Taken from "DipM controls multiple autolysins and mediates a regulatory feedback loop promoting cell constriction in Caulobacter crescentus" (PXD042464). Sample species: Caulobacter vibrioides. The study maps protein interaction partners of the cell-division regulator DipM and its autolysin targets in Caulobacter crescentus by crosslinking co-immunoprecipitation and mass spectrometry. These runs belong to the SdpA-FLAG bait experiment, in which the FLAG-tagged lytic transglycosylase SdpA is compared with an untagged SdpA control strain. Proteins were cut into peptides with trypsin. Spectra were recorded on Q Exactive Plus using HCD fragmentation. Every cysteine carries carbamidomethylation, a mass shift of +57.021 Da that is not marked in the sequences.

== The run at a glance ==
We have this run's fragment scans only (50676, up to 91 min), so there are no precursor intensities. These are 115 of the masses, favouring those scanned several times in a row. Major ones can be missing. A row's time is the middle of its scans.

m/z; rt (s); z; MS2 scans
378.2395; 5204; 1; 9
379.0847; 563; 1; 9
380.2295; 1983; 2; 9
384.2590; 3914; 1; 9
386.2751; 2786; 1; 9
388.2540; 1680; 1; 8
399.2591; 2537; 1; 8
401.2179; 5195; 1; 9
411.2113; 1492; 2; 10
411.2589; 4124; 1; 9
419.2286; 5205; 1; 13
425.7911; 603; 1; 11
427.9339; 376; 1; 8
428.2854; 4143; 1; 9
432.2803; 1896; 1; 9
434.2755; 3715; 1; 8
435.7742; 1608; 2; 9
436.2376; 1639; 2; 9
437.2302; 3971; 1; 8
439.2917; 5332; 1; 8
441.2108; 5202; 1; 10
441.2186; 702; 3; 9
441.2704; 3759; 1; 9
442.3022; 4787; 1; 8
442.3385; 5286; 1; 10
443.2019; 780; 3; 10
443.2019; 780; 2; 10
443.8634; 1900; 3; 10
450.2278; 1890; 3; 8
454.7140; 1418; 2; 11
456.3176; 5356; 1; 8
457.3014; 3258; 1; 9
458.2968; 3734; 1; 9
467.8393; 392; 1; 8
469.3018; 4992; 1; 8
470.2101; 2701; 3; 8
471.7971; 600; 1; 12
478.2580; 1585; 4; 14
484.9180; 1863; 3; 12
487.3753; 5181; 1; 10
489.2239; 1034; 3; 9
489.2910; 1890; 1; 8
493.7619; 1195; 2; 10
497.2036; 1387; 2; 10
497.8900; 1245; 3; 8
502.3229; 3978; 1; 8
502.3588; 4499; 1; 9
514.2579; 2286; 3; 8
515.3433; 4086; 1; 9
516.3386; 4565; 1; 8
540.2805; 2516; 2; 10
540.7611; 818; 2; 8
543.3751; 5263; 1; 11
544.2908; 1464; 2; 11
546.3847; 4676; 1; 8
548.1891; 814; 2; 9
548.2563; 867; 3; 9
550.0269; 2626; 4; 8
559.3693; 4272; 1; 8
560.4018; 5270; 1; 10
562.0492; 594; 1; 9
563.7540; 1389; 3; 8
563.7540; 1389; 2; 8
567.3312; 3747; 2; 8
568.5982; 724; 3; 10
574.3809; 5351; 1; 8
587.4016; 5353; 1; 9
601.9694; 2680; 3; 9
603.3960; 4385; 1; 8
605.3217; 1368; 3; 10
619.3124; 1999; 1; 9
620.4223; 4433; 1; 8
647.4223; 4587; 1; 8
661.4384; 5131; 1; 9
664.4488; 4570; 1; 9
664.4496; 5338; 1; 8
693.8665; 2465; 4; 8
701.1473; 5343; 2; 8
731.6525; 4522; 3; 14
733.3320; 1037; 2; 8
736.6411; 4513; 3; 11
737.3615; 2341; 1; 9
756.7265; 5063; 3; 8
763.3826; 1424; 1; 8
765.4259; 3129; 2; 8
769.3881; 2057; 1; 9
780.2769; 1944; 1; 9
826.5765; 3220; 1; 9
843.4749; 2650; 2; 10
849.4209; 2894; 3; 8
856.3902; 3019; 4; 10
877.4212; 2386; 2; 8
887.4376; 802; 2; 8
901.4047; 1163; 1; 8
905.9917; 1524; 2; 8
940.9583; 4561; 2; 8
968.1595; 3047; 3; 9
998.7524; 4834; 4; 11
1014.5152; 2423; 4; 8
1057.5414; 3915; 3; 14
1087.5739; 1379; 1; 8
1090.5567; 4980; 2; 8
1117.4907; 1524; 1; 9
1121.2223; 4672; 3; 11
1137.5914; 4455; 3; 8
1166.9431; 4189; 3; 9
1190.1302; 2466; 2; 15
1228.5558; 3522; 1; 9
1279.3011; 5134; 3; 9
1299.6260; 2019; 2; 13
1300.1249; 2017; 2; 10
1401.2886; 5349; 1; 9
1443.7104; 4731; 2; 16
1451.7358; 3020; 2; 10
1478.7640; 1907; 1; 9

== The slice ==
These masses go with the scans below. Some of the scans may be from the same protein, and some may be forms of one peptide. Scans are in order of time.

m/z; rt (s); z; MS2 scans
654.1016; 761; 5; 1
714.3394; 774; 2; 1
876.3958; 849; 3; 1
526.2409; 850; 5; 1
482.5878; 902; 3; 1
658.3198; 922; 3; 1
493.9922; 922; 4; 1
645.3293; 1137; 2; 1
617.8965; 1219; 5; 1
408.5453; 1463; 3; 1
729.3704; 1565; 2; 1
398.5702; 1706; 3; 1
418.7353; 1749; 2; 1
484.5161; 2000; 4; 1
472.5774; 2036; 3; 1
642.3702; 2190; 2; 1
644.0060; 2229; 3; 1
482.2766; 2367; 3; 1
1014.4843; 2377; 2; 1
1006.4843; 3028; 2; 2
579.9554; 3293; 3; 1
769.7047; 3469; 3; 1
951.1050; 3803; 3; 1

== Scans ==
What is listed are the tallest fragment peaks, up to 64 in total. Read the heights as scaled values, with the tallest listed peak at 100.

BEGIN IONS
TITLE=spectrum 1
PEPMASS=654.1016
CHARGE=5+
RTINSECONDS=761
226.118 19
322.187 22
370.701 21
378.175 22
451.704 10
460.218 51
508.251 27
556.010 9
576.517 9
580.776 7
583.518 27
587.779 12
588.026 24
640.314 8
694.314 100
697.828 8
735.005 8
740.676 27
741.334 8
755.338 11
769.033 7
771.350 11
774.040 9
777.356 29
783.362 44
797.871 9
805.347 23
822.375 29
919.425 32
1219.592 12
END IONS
Peptide call: DDRPRDDRPRDDRPAAEGEQPQGEGEFR
Reliability: 90%
Protein: DUF4167 domain-containing protein (CCNA_00920, A0A0H3C6N5)
Fragment matches:
226.12,y3 2+
322.19,y2
378.18,b6 2+
451.70,y8-NH3 2+
460.22,y8 2+
508.25,y4
640.31,b5
694.31,y6
697.83,b11 2+
740.68,b19 3+
755.34,b6
783.36,b20 3+
805.35,y7-NH3
822.38,y7
919.43,y8

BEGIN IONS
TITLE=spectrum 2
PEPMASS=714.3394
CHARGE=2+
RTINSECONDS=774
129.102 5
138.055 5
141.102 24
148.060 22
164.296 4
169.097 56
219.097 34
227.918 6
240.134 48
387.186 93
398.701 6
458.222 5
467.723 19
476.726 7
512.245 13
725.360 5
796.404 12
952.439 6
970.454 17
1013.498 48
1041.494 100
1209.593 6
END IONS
Peptide call: AERAPEAASSAPAAE
Reliability: 90%
Protein: DUF4167 domain-containing protein (CCNA_00920, A0A0H3C6N5)
Fragment matches:
141.10,internal AP-CO
148.06,y1
169.10,internal AP
219.10,y2
240.13,internal APA
387.19,y4
398.70,b8 2+
458.22,y5
476.73,b10-H2O 2+
512.25,b11-H2O 2+
725.36,b7
796.40,b8
952.44,b10-H2O
970.45,b10
1013.50,a11
1041.49,b11
1209.59,b13

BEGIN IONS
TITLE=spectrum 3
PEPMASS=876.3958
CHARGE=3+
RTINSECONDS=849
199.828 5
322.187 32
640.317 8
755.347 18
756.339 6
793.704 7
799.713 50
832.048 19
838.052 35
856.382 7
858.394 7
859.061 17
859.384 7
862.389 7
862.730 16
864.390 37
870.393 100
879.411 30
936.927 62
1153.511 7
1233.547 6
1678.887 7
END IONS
Compared with scan 1, the neutral mass is about 639.31 Da lighter. The peaks in common include that scan's b5, b6 and y2.
Peptide call: DDRPRDDRPAAEGEQPQGEGEFR
Reliability: 60%
Not ruled out: something else (prob. 40%)
Protein: DUF4167 domain-containing protein (CCNA_00920, A0A0H3C6N5), if the peptide is right
Fragment matches:
322.19,y2
640.32,b5
755.35,b6
799.71,y21 3+
838.05,y22 3+
870.39,prec-H2O 3+
879.41,y16 2+
936.93,y17 2+
1153.51,b21 2+
1233.55,y11

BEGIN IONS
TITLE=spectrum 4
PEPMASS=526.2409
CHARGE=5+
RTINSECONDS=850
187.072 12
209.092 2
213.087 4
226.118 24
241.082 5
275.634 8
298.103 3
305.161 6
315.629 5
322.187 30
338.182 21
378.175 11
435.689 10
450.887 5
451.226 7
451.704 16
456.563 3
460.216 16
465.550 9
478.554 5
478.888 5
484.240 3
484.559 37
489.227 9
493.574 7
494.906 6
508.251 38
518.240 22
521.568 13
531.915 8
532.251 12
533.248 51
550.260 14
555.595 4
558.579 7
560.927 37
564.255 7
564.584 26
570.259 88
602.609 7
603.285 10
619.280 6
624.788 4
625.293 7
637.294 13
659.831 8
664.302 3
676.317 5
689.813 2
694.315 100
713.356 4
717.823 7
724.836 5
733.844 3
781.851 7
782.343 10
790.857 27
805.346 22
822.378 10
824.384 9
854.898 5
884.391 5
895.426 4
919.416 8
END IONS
Relative to scan 1, the neutral mass is about 639.30 Da lighter. Shared peaks include scan 1's b6 2+, y2, y3 2+, y4, y6, y7 and y8 2+. Shifted by that mass, divided by the ion's charge: scan 1's b20 3+ to 570.26 (b15 3+ here).
Peptide call: DDRPRDDRPAAEGEQPQGEGEFR
Reliability: 99%
Protein: DUF4167 domain-containing protein (CCNA_00920, A0A0H3C6N5)
Fragment matches:
187.07,internal EG
226.12,y3 2+
305.16,y2-NH3
322.19,y2
378.18,b6 2+
435.69,b7 2+
451.23,y3
451.70,y8-NH3 2+
460.22,y8 2+
465.55,b12 3+
484.56,b13 3+
508.25,y4
570.26,b15 3+
602.61,b16 3+
619.28,y5-H2O
624.79,b11-NH3 2+
637.29,y5
664.30,b18 3+
694.32,y6
717.82,b13-NH3 2+
781.85,b14-H2O 2+
782.34,b14-NH3 2+
790.86,b14 2+
805.35,y7-NH3
822.38,y7

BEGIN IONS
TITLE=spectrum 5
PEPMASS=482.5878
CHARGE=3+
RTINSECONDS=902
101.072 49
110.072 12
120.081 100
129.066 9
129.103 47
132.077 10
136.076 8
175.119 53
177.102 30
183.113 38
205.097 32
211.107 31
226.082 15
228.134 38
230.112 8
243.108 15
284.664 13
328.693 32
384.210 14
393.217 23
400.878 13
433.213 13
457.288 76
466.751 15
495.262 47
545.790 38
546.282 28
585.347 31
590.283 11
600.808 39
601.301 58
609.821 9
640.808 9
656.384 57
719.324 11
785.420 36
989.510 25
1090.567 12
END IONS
Peptide call: LNQTGFEAQGPKR
Reliability: 99%
Protein: Endoglucanase (CCNA_02310, A0A0H3C8R3)
Fragment matches:
101.07,immonium Q
120.08,immonium F
175.12,y1
177.10,internal GF-CO
205.10,internal GF
211.11,b2-NH3
228.13,b2
230.11,internal QT
243.11,internal NQ
284.66,y5-NH3 2+
328.69,y6 2+
384.21,y7-H2O 2+
393.22,y7 2+
457.29,y4
466.75,y8 2+
495.26,y9 2+
545.79,y10 2+
585.35,y5
600.81,y11-H2O 2+
601.30,y11-NH3 2+
609.82,y11 2+
656.38,y6
785.42,y7
989.51,y9
1090.57,y10

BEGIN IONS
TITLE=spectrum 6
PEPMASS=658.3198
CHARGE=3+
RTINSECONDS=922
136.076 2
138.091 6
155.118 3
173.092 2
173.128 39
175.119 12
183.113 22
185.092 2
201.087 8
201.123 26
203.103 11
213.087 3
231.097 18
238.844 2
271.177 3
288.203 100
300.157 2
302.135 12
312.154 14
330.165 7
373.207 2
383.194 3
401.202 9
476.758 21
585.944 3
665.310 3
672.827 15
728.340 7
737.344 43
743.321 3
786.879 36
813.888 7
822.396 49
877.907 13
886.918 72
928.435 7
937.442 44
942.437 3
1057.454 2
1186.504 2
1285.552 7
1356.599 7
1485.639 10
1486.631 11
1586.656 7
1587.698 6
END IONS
Peptide call: VTEAVENYDRQHQDLR
Reliability: 99%
Protein: M28 Zn-Peptidase (CCNA_00933, A0A0H3C4Z2)
Fragment matches:
136.08,immonium Y
173.09,internal EA-CO
173.13,a2
175.12,y1
183.11,b2-H2O
201.09,internal EA
201.12,b2
203.10,internal TE-CO
213.09,internal TE-H2O
231.10,internal TE
271.18,y2-NH3
288.20,y2
300.16,internal EAV
302.14,internal TEA
312.15,b3-H2O
330.17,b3
373.21,a4
383.19,b4-H2O
401.20,b4
476.76,y7 2+
672.83,y10 2+
728.34,y11-H2O 2+
737.34,y11 2+
786.88,y12 2+
813.89,y13-NH3 2+
822.40,y13 2+
877.91,y14-H2O 2+
886.92,y14 2+
928.44,y15-H2O 2+
937.44,y15 2+

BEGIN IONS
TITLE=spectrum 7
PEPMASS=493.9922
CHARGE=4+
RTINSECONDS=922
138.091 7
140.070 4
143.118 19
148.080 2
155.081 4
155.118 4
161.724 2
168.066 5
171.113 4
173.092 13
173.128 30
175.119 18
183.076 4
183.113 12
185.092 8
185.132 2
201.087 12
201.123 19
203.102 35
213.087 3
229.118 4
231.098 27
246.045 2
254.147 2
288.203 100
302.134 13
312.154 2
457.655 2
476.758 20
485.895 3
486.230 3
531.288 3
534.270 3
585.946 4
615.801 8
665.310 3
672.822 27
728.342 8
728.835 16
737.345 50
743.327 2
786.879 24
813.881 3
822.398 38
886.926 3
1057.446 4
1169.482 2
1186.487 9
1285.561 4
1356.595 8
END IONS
The same neutral mass as scan 6, at another charge and at about the same time. Shared peaks include scan 6's y1, y2, y7 2+, y10 2+, y11 2+, y12 2+, y13 2+ and y14 2+.
Peptide call: VTEAVENYDRQHQDLR
Reliability: 99%
Protein: M28 Zn-Peptidase (CCNA_00933, A0A0H3C4Z2)
Fragment matches:
143.12,internal AV-CO
171.11,internal AV
173.09,internal EA-CO
173.13,a2
175.12,y1
183.08,internal EA-H2O
183.11,b2-H2O
201.09,internal EA
201.12,b2
203.10,internal TE-CO
213.09,internal TE-H2O
229.12,internal VE
231.10,internal TE
288.20,y2
302.13,internal TEA
312.15,b3-H2O
476.76,y7 2+
531.29,y4
534.27,y8 2+
615.80,y9 2+
672.82,y10 2+
728.34,y11-H2O 2+
728.84,y11-NH3 2+
737.35,y11 2+
786.88,y12 2+
813.88,y13-NH3 2+
822.40,y13 2+
886.93,y14 2+

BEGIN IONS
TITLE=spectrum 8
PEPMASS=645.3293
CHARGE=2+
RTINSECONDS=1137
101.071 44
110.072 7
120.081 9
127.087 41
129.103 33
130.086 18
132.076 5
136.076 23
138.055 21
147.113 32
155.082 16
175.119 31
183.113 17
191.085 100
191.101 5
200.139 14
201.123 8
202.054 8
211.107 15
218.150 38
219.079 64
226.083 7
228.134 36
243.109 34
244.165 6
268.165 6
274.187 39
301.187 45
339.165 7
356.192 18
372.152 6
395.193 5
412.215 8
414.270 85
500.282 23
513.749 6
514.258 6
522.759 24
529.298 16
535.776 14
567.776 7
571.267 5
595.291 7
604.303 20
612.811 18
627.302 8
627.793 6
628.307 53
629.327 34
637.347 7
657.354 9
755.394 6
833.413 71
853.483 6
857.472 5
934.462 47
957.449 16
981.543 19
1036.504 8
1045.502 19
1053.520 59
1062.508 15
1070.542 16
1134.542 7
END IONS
Against scan 5, this peptide measures about 156.10 Da lighter. Recurring here: that scan's b2. Moved by the same mass: scan 5's y4 to 301.19 (y3 here), y6 to 500.28 (y5 here), y7 to 629.33 (y6 here), y9 to 833.41 (y8 here), y10 to 934.46 (y9 here).
Peptide call: LNQTGFEAQGPK
Reliability: 99%
Protein: Endoglucanase (CCNA_02310, A0A0H3C8R3)
Fragment matches:
101.07,immonium Q
120.08,immonium F
129.10,y1-H2O
130.09,y1-NH3
147.11,y1
200.14,a2
211.11,b2-NH3
228.13,b2
244.17,y2
301.19,y3
339.17,b3-NH3
356.19,b3
412.22,y4-NH3
500.28,y5
514.26,b5
522.76,y10-H2O 2+
629.33,y6
833.41,y8
934.46,y9
1045.50,y10-NH3

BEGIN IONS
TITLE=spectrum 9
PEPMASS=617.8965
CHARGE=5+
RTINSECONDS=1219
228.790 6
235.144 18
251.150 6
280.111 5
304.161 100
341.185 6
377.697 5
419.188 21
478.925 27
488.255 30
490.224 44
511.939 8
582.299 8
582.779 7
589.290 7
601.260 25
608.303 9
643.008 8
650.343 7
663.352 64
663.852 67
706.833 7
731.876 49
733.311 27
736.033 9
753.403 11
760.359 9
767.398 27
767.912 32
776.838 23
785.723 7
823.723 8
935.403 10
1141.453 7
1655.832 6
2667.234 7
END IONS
Peptide call: YVERPDLARPAGHAPDKATCFDQADER
Reliability: 90%
Protein: Endoglucanase (CCNA_02310, A0A0H3C8R3)
Fragment matches:
235.14,a2
304.16,y2
419.19,y3
488.26,b13 3+
490.22,y4
511.94,b14 3+
601.26,y5-NH3
663.35,b12 2+
663.85,b12 2+ iso1
731.88,b13 2+
733.31,y6
736.03,b20 3+
760.36,b6
767.40,b14 2+
776.84,y13 2+
1141.45,y9

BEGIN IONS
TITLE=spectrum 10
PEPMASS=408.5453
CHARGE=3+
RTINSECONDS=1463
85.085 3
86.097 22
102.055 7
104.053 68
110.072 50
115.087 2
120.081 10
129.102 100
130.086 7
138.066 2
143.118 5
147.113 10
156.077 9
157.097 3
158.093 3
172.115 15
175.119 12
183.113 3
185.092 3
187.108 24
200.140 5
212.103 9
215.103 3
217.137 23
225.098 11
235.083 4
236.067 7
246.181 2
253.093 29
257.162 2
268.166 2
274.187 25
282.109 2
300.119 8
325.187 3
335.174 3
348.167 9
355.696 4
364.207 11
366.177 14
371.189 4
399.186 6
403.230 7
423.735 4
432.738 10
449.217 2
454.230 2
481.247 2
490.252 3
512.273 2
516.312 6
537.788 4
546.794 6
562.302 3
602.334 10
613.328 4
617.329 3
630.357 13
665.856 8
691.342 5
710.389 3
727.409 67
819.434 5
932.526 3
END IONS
Peptide call: MLDHPNIEVR
Reliability: 99%
Protein: UDP-galactopyranose mutase (CCNA_00465, A0A0H3C4Q9)
Fragment matches:
86.10,immonium L/I
102.06,immonium E
104.05,immonium M
110.07,immonium H
158.09,y1-NH3
175.12,y1
212.10,internal PN
217.14,a2
225.10,internal DH-CO
253.09,internal DH
257.16,y2-NH3
274.19,y2
325.19,internal PNI
355.70,y6-NH3 2+
364.21,y6 2+
366.18,internal LDH
403.23,y3
423.74,y7-H2O 2+
432.74,y7 2+
454.23,internal PNIE
481.25,y8-H2O 2+
490.25,y8 2+
516.31,y4
537.79,y9-H2O 2+
546.79,y9 2+
613.33,y5-NH3
630.36,y5
710.39,y6-NH3
727.41,y6

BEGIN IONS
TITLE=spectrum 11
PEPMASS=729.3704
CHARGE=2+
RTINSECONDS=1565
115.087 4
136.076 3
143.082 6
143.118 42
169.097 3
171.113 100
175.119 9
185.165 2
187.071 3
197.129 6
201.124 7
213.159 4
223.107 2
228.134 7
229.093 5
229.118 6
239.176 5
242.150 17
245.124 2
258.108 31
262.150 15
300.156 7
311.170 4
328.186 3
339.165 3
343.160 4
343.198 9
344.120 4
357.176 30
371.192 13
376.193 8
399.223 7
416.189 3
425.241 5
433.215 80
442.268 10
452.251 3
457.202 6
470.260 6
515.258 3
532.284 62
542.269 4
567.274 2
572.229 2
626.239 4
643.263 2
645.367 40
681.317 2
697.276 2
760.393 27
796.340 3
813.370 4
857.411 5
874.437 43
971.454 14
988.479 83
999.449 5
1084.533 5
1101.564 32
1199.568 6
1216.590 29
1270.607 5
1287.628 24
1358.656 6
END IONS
Peptide call: VAADLNNDIVGNSR
Reliability: 99%
Protein: M28 Zn-Peptidase (CCNA_00933, A0A0H3C4Z2)
Fragment matches:
115.09,internal AA-CO
143.08,internal AA
143.12,a2
171.11,b2
175.12,y1
185.17,internal IV-CO
187.07,internal AD
201.12,internal DL-CO
213.16,internal IV
228.13,internal LN
229.09,internal NN
229.12,internal DL
242.15,b3
245.12,y2-NH3
258.11,internal AAD
262.15,y2
300.16,internal ADL
328.19,internal DIV
339.17,b4-H2O
343.16,internal DLN
344.12,internal NND
357.18,b4
371.19,internal AADL
376.19,y3
416.19,y4-NH3
433.22,y4
442.27,a5
452.25,b5-H2O
457.20,internal DLNN
470.26,b5
515.26,y5-NH3
532.28,y5
567.27,b6-NH3
645.37,y6
681.32,b7-NH3
760.39,y7
796.34,b8-NH3
813.37,b8
857.41,y8-NH3
874.44,y8
971.45,y9-NH3
988.48,y9
1084.53,y10-NH3
1101.56,y10
1199.57,y11-NH3
1216.59,y11
1270.61,y12-NH3
1287.63,y12
1358.66,y13

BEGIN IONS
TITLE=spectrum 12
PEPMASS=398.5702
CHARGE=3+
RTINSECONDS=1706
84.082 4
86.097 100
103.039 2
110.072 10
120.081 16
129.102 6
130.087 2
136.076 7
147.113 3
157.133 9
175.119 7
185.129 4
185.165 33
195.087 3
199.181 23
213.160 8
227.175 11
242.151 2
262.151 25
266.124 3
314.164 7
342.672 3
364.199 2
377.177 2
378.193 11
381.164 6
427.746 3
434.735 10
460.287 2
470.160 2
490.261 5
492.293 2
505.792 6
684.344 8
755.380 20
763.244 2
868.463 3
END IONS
Peptide call: VIIIAGHIDSR
Reliability: 99%
Protein: M28 Zn-Peptidase (CCNA_00933, A0A0H3C4Z2)
Fragment matches:
86.10,immonium L/I
110.07,immonium H
157.13,internal IA-CO
175.12,y1
185.13,internal IA
185.17,a2
195.09,internal GH
199.18,internal II-CO
213.16,b2
227.18,internal II
242.15,internal IAG
262.15,y2
266.12,internal AGH
314.16,y5 2+
342.67,y6 2+
377.18,y3
378.19,y7 2+
434.74,y8 2+
490.26,y4
684.34,y6
755.38,y7
868.46,y8

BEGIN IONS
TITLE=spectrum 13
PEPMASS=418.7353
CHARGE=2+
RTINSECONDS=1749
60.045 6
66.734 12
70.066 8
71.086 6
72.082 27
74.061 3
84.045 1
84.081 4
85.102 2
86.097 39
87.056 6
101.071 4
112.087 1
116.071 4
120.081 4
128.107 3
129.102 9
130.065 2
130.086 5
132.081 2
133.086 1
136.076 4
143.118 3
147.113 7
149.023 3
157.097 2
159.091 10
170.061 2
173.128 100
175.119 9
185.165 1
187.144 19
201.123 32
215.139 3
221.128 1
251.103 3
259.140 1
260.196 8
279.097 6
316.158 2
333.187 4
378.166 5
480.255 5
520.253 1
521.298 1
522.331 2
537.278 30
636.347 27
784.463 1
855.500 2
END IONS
Peptide call: SLVGFGTR
Reliability: 99%
Protein: M28 Zn-Peptidase (CCNA_00933, A0A0H3C4Z2)
Fragment matches:
60.05,a1
72.08,immonium V
74.06,immonium T
86.10,immonium L/I
112.09,immonium R-NH3
120.08,immonium F
129.10,internal VG-CO
157.10,internal VG
173.13,a2
175.12,y1
201.12,b2
259.14,y2-NH3
316.16,y3-NH3
333.19,y3
480.26,y4
520.25,y5-NH3
537.28,y5
636.35,y6

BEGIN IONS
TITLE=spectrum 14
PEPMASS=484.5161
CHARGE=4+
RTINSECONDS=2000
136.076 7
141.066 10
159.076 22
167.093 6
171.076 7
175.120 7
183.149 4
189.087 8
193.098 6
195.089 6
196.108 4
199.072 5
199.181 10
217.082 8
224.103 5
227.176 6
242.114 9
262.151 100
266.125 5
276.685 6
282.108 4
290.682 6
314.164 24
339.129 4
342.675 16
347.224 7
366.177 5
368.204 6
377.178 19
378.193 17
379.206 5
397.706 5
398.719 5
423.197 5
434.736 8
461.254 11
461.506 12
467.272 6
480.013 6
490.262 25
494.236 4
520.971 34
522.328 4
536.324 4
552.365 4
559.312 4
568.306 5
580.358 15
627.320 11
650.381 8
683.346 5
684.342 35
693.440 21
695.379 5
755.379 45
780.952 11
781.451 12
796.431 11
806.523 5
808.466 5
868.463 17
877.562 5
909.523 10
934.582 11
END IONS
Against scan 12, this peptide measures about 741.35 Da heavier. Shared peaks include scan 12's y4, y5 2+, y6, y6 2+, y7, y7 2+, y8 and y8 2+.
Peptide call: GTTDPNRVIIIAGHIDSR
Reliability: 99%
Protein: M28 Zn-Peptidase (CCNA_00933, A0A0H3C4Z2)
Fragment matches:
141.07,b2-H2O
159.08,b2
167.09,internal GH-CO
175.12,y1
189.09,internal TD-CO
195.09,internal GH
199.07,internal TD-H2O
199.18,internal II-CO
217.08,internal TD
227.18,internal II
242.11,b3-H2O
262.15,y2
266.13,internal AGH
314.16,y5 2+
342.68,y6 2+
366.18,internal HID
368.20,internal PNR
377.18,y3
378.19,y7 2+
379.21,internal IAGH
423.20,internal GHID
434.74,y8 2+
467.27,internal PNRV
480.01,prec-H2O 4+
490.26,y4
520.97,y14 3+
559.31,y15 3+
580.36,internal PNRVI
627.32,y5
684.34,y6
693.44,internal PNRVII
755.38,y7
780.95,y14 2+
781.45,y14 2+ iso1
868.46,y8

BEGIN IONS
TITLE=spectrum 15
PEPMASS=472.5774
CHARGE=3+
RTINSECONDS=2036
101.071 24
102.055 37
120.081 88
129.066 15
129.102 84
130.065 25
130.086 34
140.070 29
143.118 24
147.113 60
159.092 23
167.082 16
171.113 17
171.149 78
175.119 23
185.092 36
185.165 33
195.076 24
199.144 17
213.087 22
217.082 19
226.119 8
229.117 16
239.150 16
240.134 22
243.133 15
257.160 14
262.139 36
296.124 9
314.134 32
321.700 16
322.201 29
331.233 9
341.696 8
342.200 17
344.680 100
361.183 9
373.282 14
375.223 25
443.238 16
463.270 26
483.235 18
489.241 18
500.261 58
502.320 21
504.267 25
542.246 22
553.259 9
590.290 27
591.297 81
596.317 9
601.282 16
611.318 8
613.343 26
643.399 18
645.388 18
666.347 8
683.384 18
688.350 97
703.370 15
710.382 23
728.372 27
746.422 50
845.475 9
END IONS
Peptide call: KQWGLDPSELDK
Reliability: 99%
Protein: UDP-galactopyranose mutase (CCNA_00465, A0A0H3C4Q9)
Fragment matches:
101.07,immonium Q
102.06,immonium E
120.08,b2-H2O 2+
129.10,y1-H2O
130.09,y1-NH3
143.12,internal GL-CO
147.11,y1
159.09,immonium W
167.08,internal PS-H2O
171.11,internal GL
185.09,internal PS
213.09,internal DP
217.08,internal SE
229.12,internal LD
239.15,b2-H2O
240.13,b2-NH3
257.16,b2
262.14,y2
296.12,internal PSE-H2O
314.13,internal PSE
344.68,y6 2+
375.22,y3
443.24,b3
483.24,b4-NH3
500.26,b4
504.27,y4
542.25,internal PSELD
591.30,y5
596.32,b5-NH3
613.34,b5
688.35,y6
728.37,b6
Likely interfering peptide: LERDPVITQADR (3+, m/z 471.59): y1 175.12, b2 243.13, y3 361.18, y4 489.24, y5 590.29, y6 703.37, b6 710.38

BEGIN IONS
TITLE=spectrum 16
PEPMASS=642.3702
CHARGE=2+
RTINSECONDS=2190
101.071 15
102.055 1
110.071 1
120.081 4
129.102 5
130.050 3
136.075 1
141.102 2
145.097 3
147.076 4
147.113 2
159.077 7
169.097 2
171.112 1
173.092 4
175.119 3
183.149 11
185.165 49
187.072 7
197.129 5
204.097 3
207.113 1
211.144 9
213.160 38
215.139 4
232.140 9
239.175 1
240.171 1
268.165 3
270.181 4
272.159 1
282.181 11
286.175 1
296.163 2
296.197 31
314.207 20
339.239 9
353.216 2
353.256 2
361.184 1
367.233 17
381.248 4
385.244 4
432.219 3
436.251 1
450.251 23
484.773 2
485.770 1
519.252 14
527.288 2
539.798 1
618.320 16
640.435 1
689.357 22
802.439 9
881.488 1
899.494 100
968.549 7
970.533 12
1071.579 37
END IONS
Peptide call: VLTAPLAVSAEGR
Reliability: 99%
Protein: 2-polyprenyl-6-methoxyphenol hydroxylase (CCNA_00106, A0A0H3C4H9)
Fragment matches:
102.06,immonium E
141.10,internal AP-CO
145.10,internal TA-CO
159.08,internal SA
169.10,internal AP
171.11,internal AV
173.09,internal TA
175.12,y1
183.15,internal PL-CO
185.17,a2
187.07,internal EG
197.13,internal LT-H2O
211.14,internal PL
213.16,b2
215.14,internal LT
232.14,y2
268.17,internal LTA-H2O
282.18,internal APL
286.18,internal LTA
296.20,b3-H2O
314.21,b3
353.22,internal APLA
361.18,y3
367.23,b4-H2O
381.25,internal PLAV
385.24,b4
432.22,y4
450.25,y9 2+
485.77,y10 2+
519.25,y5
527.29,y11-H2O 2+
618.32,y6
689.36,y7
802.44,y8
881.49,y9-H2O
899.49,y9
970.53,y10
1071.58,y11

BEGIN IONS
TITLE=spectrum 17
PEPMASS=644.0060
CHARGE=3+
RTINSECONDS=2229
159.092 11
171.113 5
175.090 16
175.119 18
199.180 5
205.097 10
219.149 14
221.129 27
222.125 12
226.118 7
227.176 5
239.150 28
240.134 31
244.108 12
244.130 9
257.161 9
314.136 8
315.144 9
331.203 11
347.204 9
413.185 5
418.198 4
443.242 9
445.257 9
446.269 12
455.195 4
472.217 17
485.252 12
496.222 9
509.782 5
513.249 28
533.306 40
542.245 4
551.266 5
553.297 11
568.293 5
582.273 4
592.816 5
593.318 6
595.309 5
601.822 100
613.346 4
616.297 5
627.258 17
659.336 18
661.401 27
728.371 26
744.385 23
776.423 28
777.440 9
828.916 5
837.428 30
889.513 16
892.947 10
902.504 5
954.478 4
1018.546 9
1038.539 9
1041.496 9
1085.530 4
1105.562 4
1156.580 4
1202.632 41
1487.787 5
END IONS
Compared with scan 15, the neutral mass is about 514.29 Da heavier. The peaks in common include scan 15's b2, b3, b5 and b6. Shifted by that mass: scan 15's y1 to 661.40 (y6 here), y2 to 776.42 (y7 here), y3 to 889.51 (y8 here), y4 to 1018.55 (y9 here), y6 to 1202.63 (y11 here).
Peptide call: KQWGLDPSELDKSVTAR
Reliability: 99%
Protein: UDP-galactopyranose mutase (CCNA_00465, A0A0H3C4Q9)
Fragment matches:
159.09,immonium W
171.11,internal GL
175.12,y1
222.13,b3 2+
239.15,b2-H2O
240.13,b2-NH3
244.11,internal WG
244.13,internal DK
257.16,b2
314.14,internal PSE
315.14,internal QW
331.20,y6 2+
347.20,y3
443.24,b3
445.26,y8 2+
446.27,y4
472.22,internal WGLD
485.25,internal QWGL
509.78,y9 2+
533.31,y5
542.25,internal PSELD
553.30,y10 2+
592.82,y11-H2O 2+
593.32,y11-NH3 2+
601.82,y11 2+
613.35,b5
659.34,y12 2+
661.40,y6
728.37,b6
744.39,y14 2+
776.42,y7
828.92,y15-NH3 2+
837.43,y15 2+
889.51,y8
892.95,y16-NH3 2+
1018.55,y9
1041.50,b9
1202.63,y11
1487.79,y14

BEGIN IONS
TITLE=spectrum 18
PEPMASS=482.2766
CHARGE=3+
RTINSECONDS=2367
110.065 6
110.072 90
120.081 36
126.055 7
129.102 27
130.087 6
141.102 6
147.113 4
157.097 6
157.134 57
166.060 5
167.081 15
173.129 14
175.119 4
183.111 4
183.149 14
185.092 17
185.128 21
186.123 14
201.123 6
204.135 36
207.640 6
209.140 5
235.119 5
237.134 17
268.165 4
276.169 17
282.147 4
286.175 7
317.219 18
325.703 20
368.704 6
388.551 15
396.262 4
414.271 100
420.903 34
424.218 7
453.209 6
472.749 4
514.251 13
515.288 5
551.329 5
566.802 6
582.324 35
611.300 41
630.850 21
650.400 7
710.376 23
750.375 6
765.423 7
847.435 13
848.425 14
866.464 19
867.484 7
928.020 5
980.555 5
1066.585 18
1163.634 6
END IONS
Peptide call: LAPPSLTDVHPLGK
Reliability: 99%
Protein: glutathione transferase (CCNA_03185, A0A0H3CBN5)
Fragment matches:
110.07,immonium H
129.10,y1-H2O
130.09,y1-NH3
147.11,y1
157.10,internal PS-CO
157.13,a2
167.08,internal PS-H2O
173.13,internal SL-CO
183.11,internal SL-H2O
185.09,internal PS
185.13,b2
186.12,y2-H2O
201.12,internal SL
204.14,y2
207.64,y4 2+
209.14,internal VH-CO
235.12,internal HP
237.13,internal VH
268.17,internal PLG
276.17,y5 2+
282.15,internal PPS
317.22,y3
325.70,y6 2+
388.55,y11 3+
396.26,y4-H2O
414.27,y4
420.90,y12 3+
453.21,internal TDVH
514.25,internal PSLTD
551.33,y5
582.32,y11 2+
611.30,internal PPSLTD
630.85,y12 2+
650.40,y6
765.42,y7
866.46,y8
1066.59,y10
1163.63,y11

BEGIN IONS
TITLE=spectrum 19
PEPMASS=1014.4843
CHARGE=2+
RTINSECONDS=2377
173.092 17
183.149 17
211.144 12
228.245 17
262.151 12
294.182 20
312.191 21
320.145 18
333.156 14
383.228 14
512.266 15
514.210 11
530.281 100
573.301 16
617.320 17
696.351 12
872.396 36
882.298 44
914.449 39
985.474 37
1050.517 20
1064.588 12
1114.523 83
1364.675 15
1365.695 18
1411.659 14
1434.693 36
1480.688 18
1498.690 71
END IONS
Peptide call: GERDPM(ox)AVIEPEASPLTAE
Reliability: 85%
Not ruled out: GERDP(ox)MAVIEPEASPLTAE (prob. 5%)
Protein: DUF4167 domain-containing protein (CCNA_00920, A0A0H3C6N5)
Fragment matches, assuming the first:
173.09,internal TA
183.15,internal PL-CO
211.14,internal PL
294.18,internal PLT-H2O
312.19,internal PLT
320.15,y3
383.23,internal PLTA
530.28,y5
617.32,y6
872.40,b8
914.45,y9
985.47,b9
1114.52,b10
1411.66,b13
1434.69,b14-CH4SO
1480.69,b14-H2O
1498.69,b14

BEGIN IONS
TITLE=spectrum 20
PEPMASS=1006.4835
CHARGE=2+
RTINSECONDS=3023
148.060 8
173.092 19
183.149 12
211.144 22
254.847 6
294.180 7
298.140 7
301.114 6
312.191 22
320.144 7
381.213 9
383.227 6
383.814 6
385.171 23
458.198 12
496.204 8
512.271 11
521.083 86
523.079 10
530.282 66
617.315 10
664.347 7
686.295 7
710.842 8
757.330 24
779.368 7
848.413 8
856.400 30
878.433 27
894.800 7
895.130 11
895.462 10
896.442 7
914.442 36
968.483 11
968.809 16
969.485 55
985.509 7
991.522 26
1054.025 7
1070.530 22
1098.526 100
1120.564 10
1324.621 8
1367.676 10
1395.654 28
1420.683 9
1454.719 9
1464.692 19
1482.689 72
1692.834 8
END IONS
Compared with scan 19, the neutral mass is about 16.00 Da lighter. Shared peaks include that scan's y3, y5, y6 and y9. Moved by the same mass: scan 19's b8 to 856.40, b9 to 969.49, b10 to 1098.53, b13 to 1395.65, b14 to 1482.69.
Peptide call: GERDPMAVIEPEASPLTAE
Reliability: 99%
Protein: DUF4167 domain-containing protein (CCNA_00920, A0A0H3C6N5)
Fragment matches:
148.06,y1
173.09,internal TA
183.15,internal PL-CO
211.14,internal PL
294.18,internal PLT-H2O
298.14,internal PEA
312.19,internal PLT
320.14,y3
383.23,internal PLTA
385.17,internal PEAS
458.20,b4
512.27,y5-H2O
530.28,y5
617.32,y6
686.30,b6
757.33,b7
856.40,b8
896.44,y9-H2O
914.44,y9
969.49,b9
1070.53,a10
1098.53,b10
1324.62,b12
1395.65,b13
1464.69,b14-H2O
1482.69,b14
1692.83,b16

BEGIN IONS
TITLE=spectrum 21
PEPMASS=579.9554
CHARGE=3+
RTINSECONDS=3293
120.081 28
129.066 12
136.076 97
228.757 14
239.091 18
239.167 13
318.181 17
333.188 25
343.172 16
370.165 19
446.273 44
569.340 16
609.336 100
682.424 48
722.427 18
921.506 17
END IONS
Peptide call: IGEAEDMAGAAIYLASR
Reliability: 90%
Protein: D-xylose 1-dehydrogenase (CCNA_01642, A0A0H3C8G0)
Fragment matches:
129.07,internal AG
136.08,immonium Y
333.19,y3
446.27,y4
609.34,y5
722.43,y6

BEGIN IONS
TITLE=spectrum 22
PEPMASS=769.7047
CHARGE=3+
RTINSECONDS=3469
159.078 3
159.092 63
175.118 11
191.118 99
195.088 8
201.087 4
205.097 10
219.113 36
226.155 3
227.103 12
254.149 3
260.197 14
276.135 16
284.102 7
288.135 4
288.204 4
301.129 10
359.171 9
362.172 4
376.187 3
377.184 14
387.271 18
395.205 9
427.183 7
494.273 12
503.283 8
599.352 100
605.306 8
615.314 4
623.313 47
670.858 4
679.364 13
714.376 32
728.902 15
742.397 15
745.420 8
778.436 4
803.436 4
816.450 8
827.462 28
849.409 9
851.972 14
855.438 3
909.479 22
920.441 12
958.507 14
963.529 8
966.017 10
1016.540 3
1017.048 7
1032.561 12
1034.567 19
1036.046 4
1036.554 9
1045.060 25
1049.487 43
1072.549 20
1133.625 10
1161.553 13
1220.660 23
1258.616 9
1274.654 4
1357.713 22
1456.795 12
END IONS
Peptide call: HGTVVEPEAEWNMLDPDVLR
Reliability: 99%
Protein: GntR-family transcriptional regulator (CCNA_00824, A0A0H3C5M5)
Fragment matches:
159.09,immonium W
175.12,y1
195.09,b2
201.09,internal EA
227.10,internal EP
288.20,y2
301.13,internal WN
387.27,y3
395.21,b4
427.18,internal EPEA
494.27,b5
599.35,y5
605.31,b6-H2O
623.31,b6
714.38,y6
827.46,y7
849.41,b8
920.44,b9
958.51,y8
1049.49,b10
1072.55,y9
1258.62,y10
Likely interfering peptide: AFGTIDFVVHSVAFANKNELK (3+, m/z 769.74): b2 219.11, y2 260.20, b3 276.14, b4 377.18, y4 503.28, y6 745.42, y8 963.53, y9 1034.57, y10 1133.63, y11 1220.66, y12 1357.71, y13 1456.80

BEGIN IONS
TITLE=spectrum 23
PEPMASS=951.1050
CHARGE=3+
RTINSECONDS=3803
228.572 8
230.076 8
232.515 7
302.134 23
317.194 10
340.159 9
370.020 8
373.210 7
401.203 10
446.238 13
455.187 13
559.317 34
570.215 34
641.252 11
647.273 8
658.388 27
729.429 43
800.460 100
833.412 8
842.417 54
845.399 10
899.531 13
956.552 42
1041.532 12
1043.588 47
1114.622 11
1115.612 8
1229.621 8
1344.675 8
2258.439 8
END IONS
Peptide call: VSDVMDFTSDAPGANDDASGVAAVIEAAR
Reliability: 99%
Protein: M28 Zn-Peptidase (CCNA_00933, A0A0H3C4Z2)
Fragment matches:
230.08,internal ND
302.13,b3
317.19,y3
340.16,internal PGAN
373.21,a4
401.20,b4
446.24,y4
455.19,internal PGAND
559.32,y5
570.22,internal PGANDD
647.27,b6
658.39,y6
729.43,y7
800.46,y8
833.41,y18-H2O 2+
842.42,y18 2+
899.53,y9
956.55,y10
1043.59,y11
1114.62,y12
1344.68,y14

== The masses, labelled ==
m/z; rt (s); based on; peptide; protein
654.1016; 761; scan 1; DDRPRDDRPRDDRPAAEGEQPQGEGEFR; DUF4167 domain-containing protein (A0A0H3C6N5)
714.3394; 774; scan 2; AERAPEAASSAPAAE; DUF4167 domain-containing protein (A0A0H3C6N5)
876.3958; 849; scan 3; DDRPRDDRPAAEGEQPQGEGEFR (uncertain); DUF4167 domain-containing protein (A0A0H3C6N5), if the peptide is right
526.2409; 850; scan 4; DDRPRDDRPAAEGEQPQGEGEFR; DUF4167 domain-containing protein (A0A0H3C6N5)
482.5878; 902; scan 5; LNQTGFEAQGPKR; Endoglucanase (A0A0H3C8R3)
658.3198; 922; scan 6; VTEAVENYDRQHQDLR; M28 Zn-Peptidase (A0A0H3C4Z2)
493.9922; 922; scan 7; VTEAVENYDRQHQDLR; M28 Zn-Peptidase (A0A0H3C4Z2)
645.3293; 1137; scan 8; LNQTGFEAQGPK; Endoglucanase (A0A0H3C8R3)
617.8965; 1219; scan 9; YVERPDLARPAGHAPDKATCFDQADER; Endoglucanase (A0A0H3C8R3)
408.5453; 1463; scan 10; MLDHPNIEVR; UDP-galactopyranose mutase (A0A0H3C4Q9)
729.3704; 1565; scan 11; VAADLNNDIVGNSR; M28 Zn-Peptidase (A0A0H3C4Z2)
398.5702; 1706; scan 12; VIIIAGHIDSR; M28 Zn-Peptidase (A0A0H3C4Z2)
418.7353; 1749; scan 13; SLVGFGTR; M28 Zn-Peptidase (A0A0H3C4Z2)
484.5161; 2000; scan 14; GTTDPNRVIIIAGHIDSR; M28 Zn-Peptidase (A0A0H3C4Z2)
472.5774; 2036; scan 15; KQWGLDPSELDK; UDP-galactopyranose mutase (A0A0H3C4Q9)
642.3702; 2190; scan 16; VLTAPLAVSAEGR; 2-polyprenyl-6-methoxyphenol hydroxylase (A0A0H3C4H9)
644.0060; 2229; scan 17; KQWGLDPSELDKSVTAR; UDP-galactopyranose mutase (A0A0H3C4Q9)
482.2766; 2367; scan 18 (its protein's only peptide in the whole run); LAPPSLTDVHPLGK; glutathione transferase (A0A0H3CBN5) (rests on one peptide)
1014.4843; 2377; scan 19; GERDPM(ox)AVIEPEASPLTAE (site uncertain); DUF4167 domain-containing protein (A0A0H3C6N5)
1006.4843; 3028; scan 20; GERDPMAVIEPEASPLTAE; DUF4167 domain-containing protein (A0A0H3C6N5)
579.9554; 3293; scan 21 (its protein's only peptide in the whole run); IGEAEDMAGAAIYLASR; D-xylose 1-dehydrogenase (A0A0H3C8G0) (rests on one peptide)
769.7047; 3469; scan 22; HGTVVEPEAEWNMLDPDVLR; GntR-family transcriptional regulator (A0A0H3C5M5)
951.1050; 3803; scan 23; VSDVMDFTSDAPGANDDASGVAAVIEAAR; M28 Zn-Peptidase (A0A0H3C4Z2)

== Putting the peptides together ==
- Scans 1, 2, 4, 19 and 20: 4 peptides of DUF4167 domain-containing protein (CCNA_00920, A0A0H3C6N5). These scans cover residues 225-252, 272-290 and 318-332 of its 370 residues. Scan 3 may belong here too.
- Scans 5, 8 and 9: 3 peptides of Endoglucanase (CCNA_02310, A0A0H3C8R3). These scans cover residues 35-47 and 146-172 of its 625 residues.
- Scans 6, 7, 11, 12, 13, 14 and 23: 6 peptides of M28 Zn-Peptidase (CCNA_00933, A0A0H3C4Z2). These scans cover residues 56-63, 127-173, 213-226 and 315-330 of its 468 residues.
- Scans 10, 15 and 17: 3 peptides of UDP-galactopyranose mutase (CCNA_00465, A0A0H3C4Q9). These scans cover residues 161-177 and 208-217 of its 370 residues.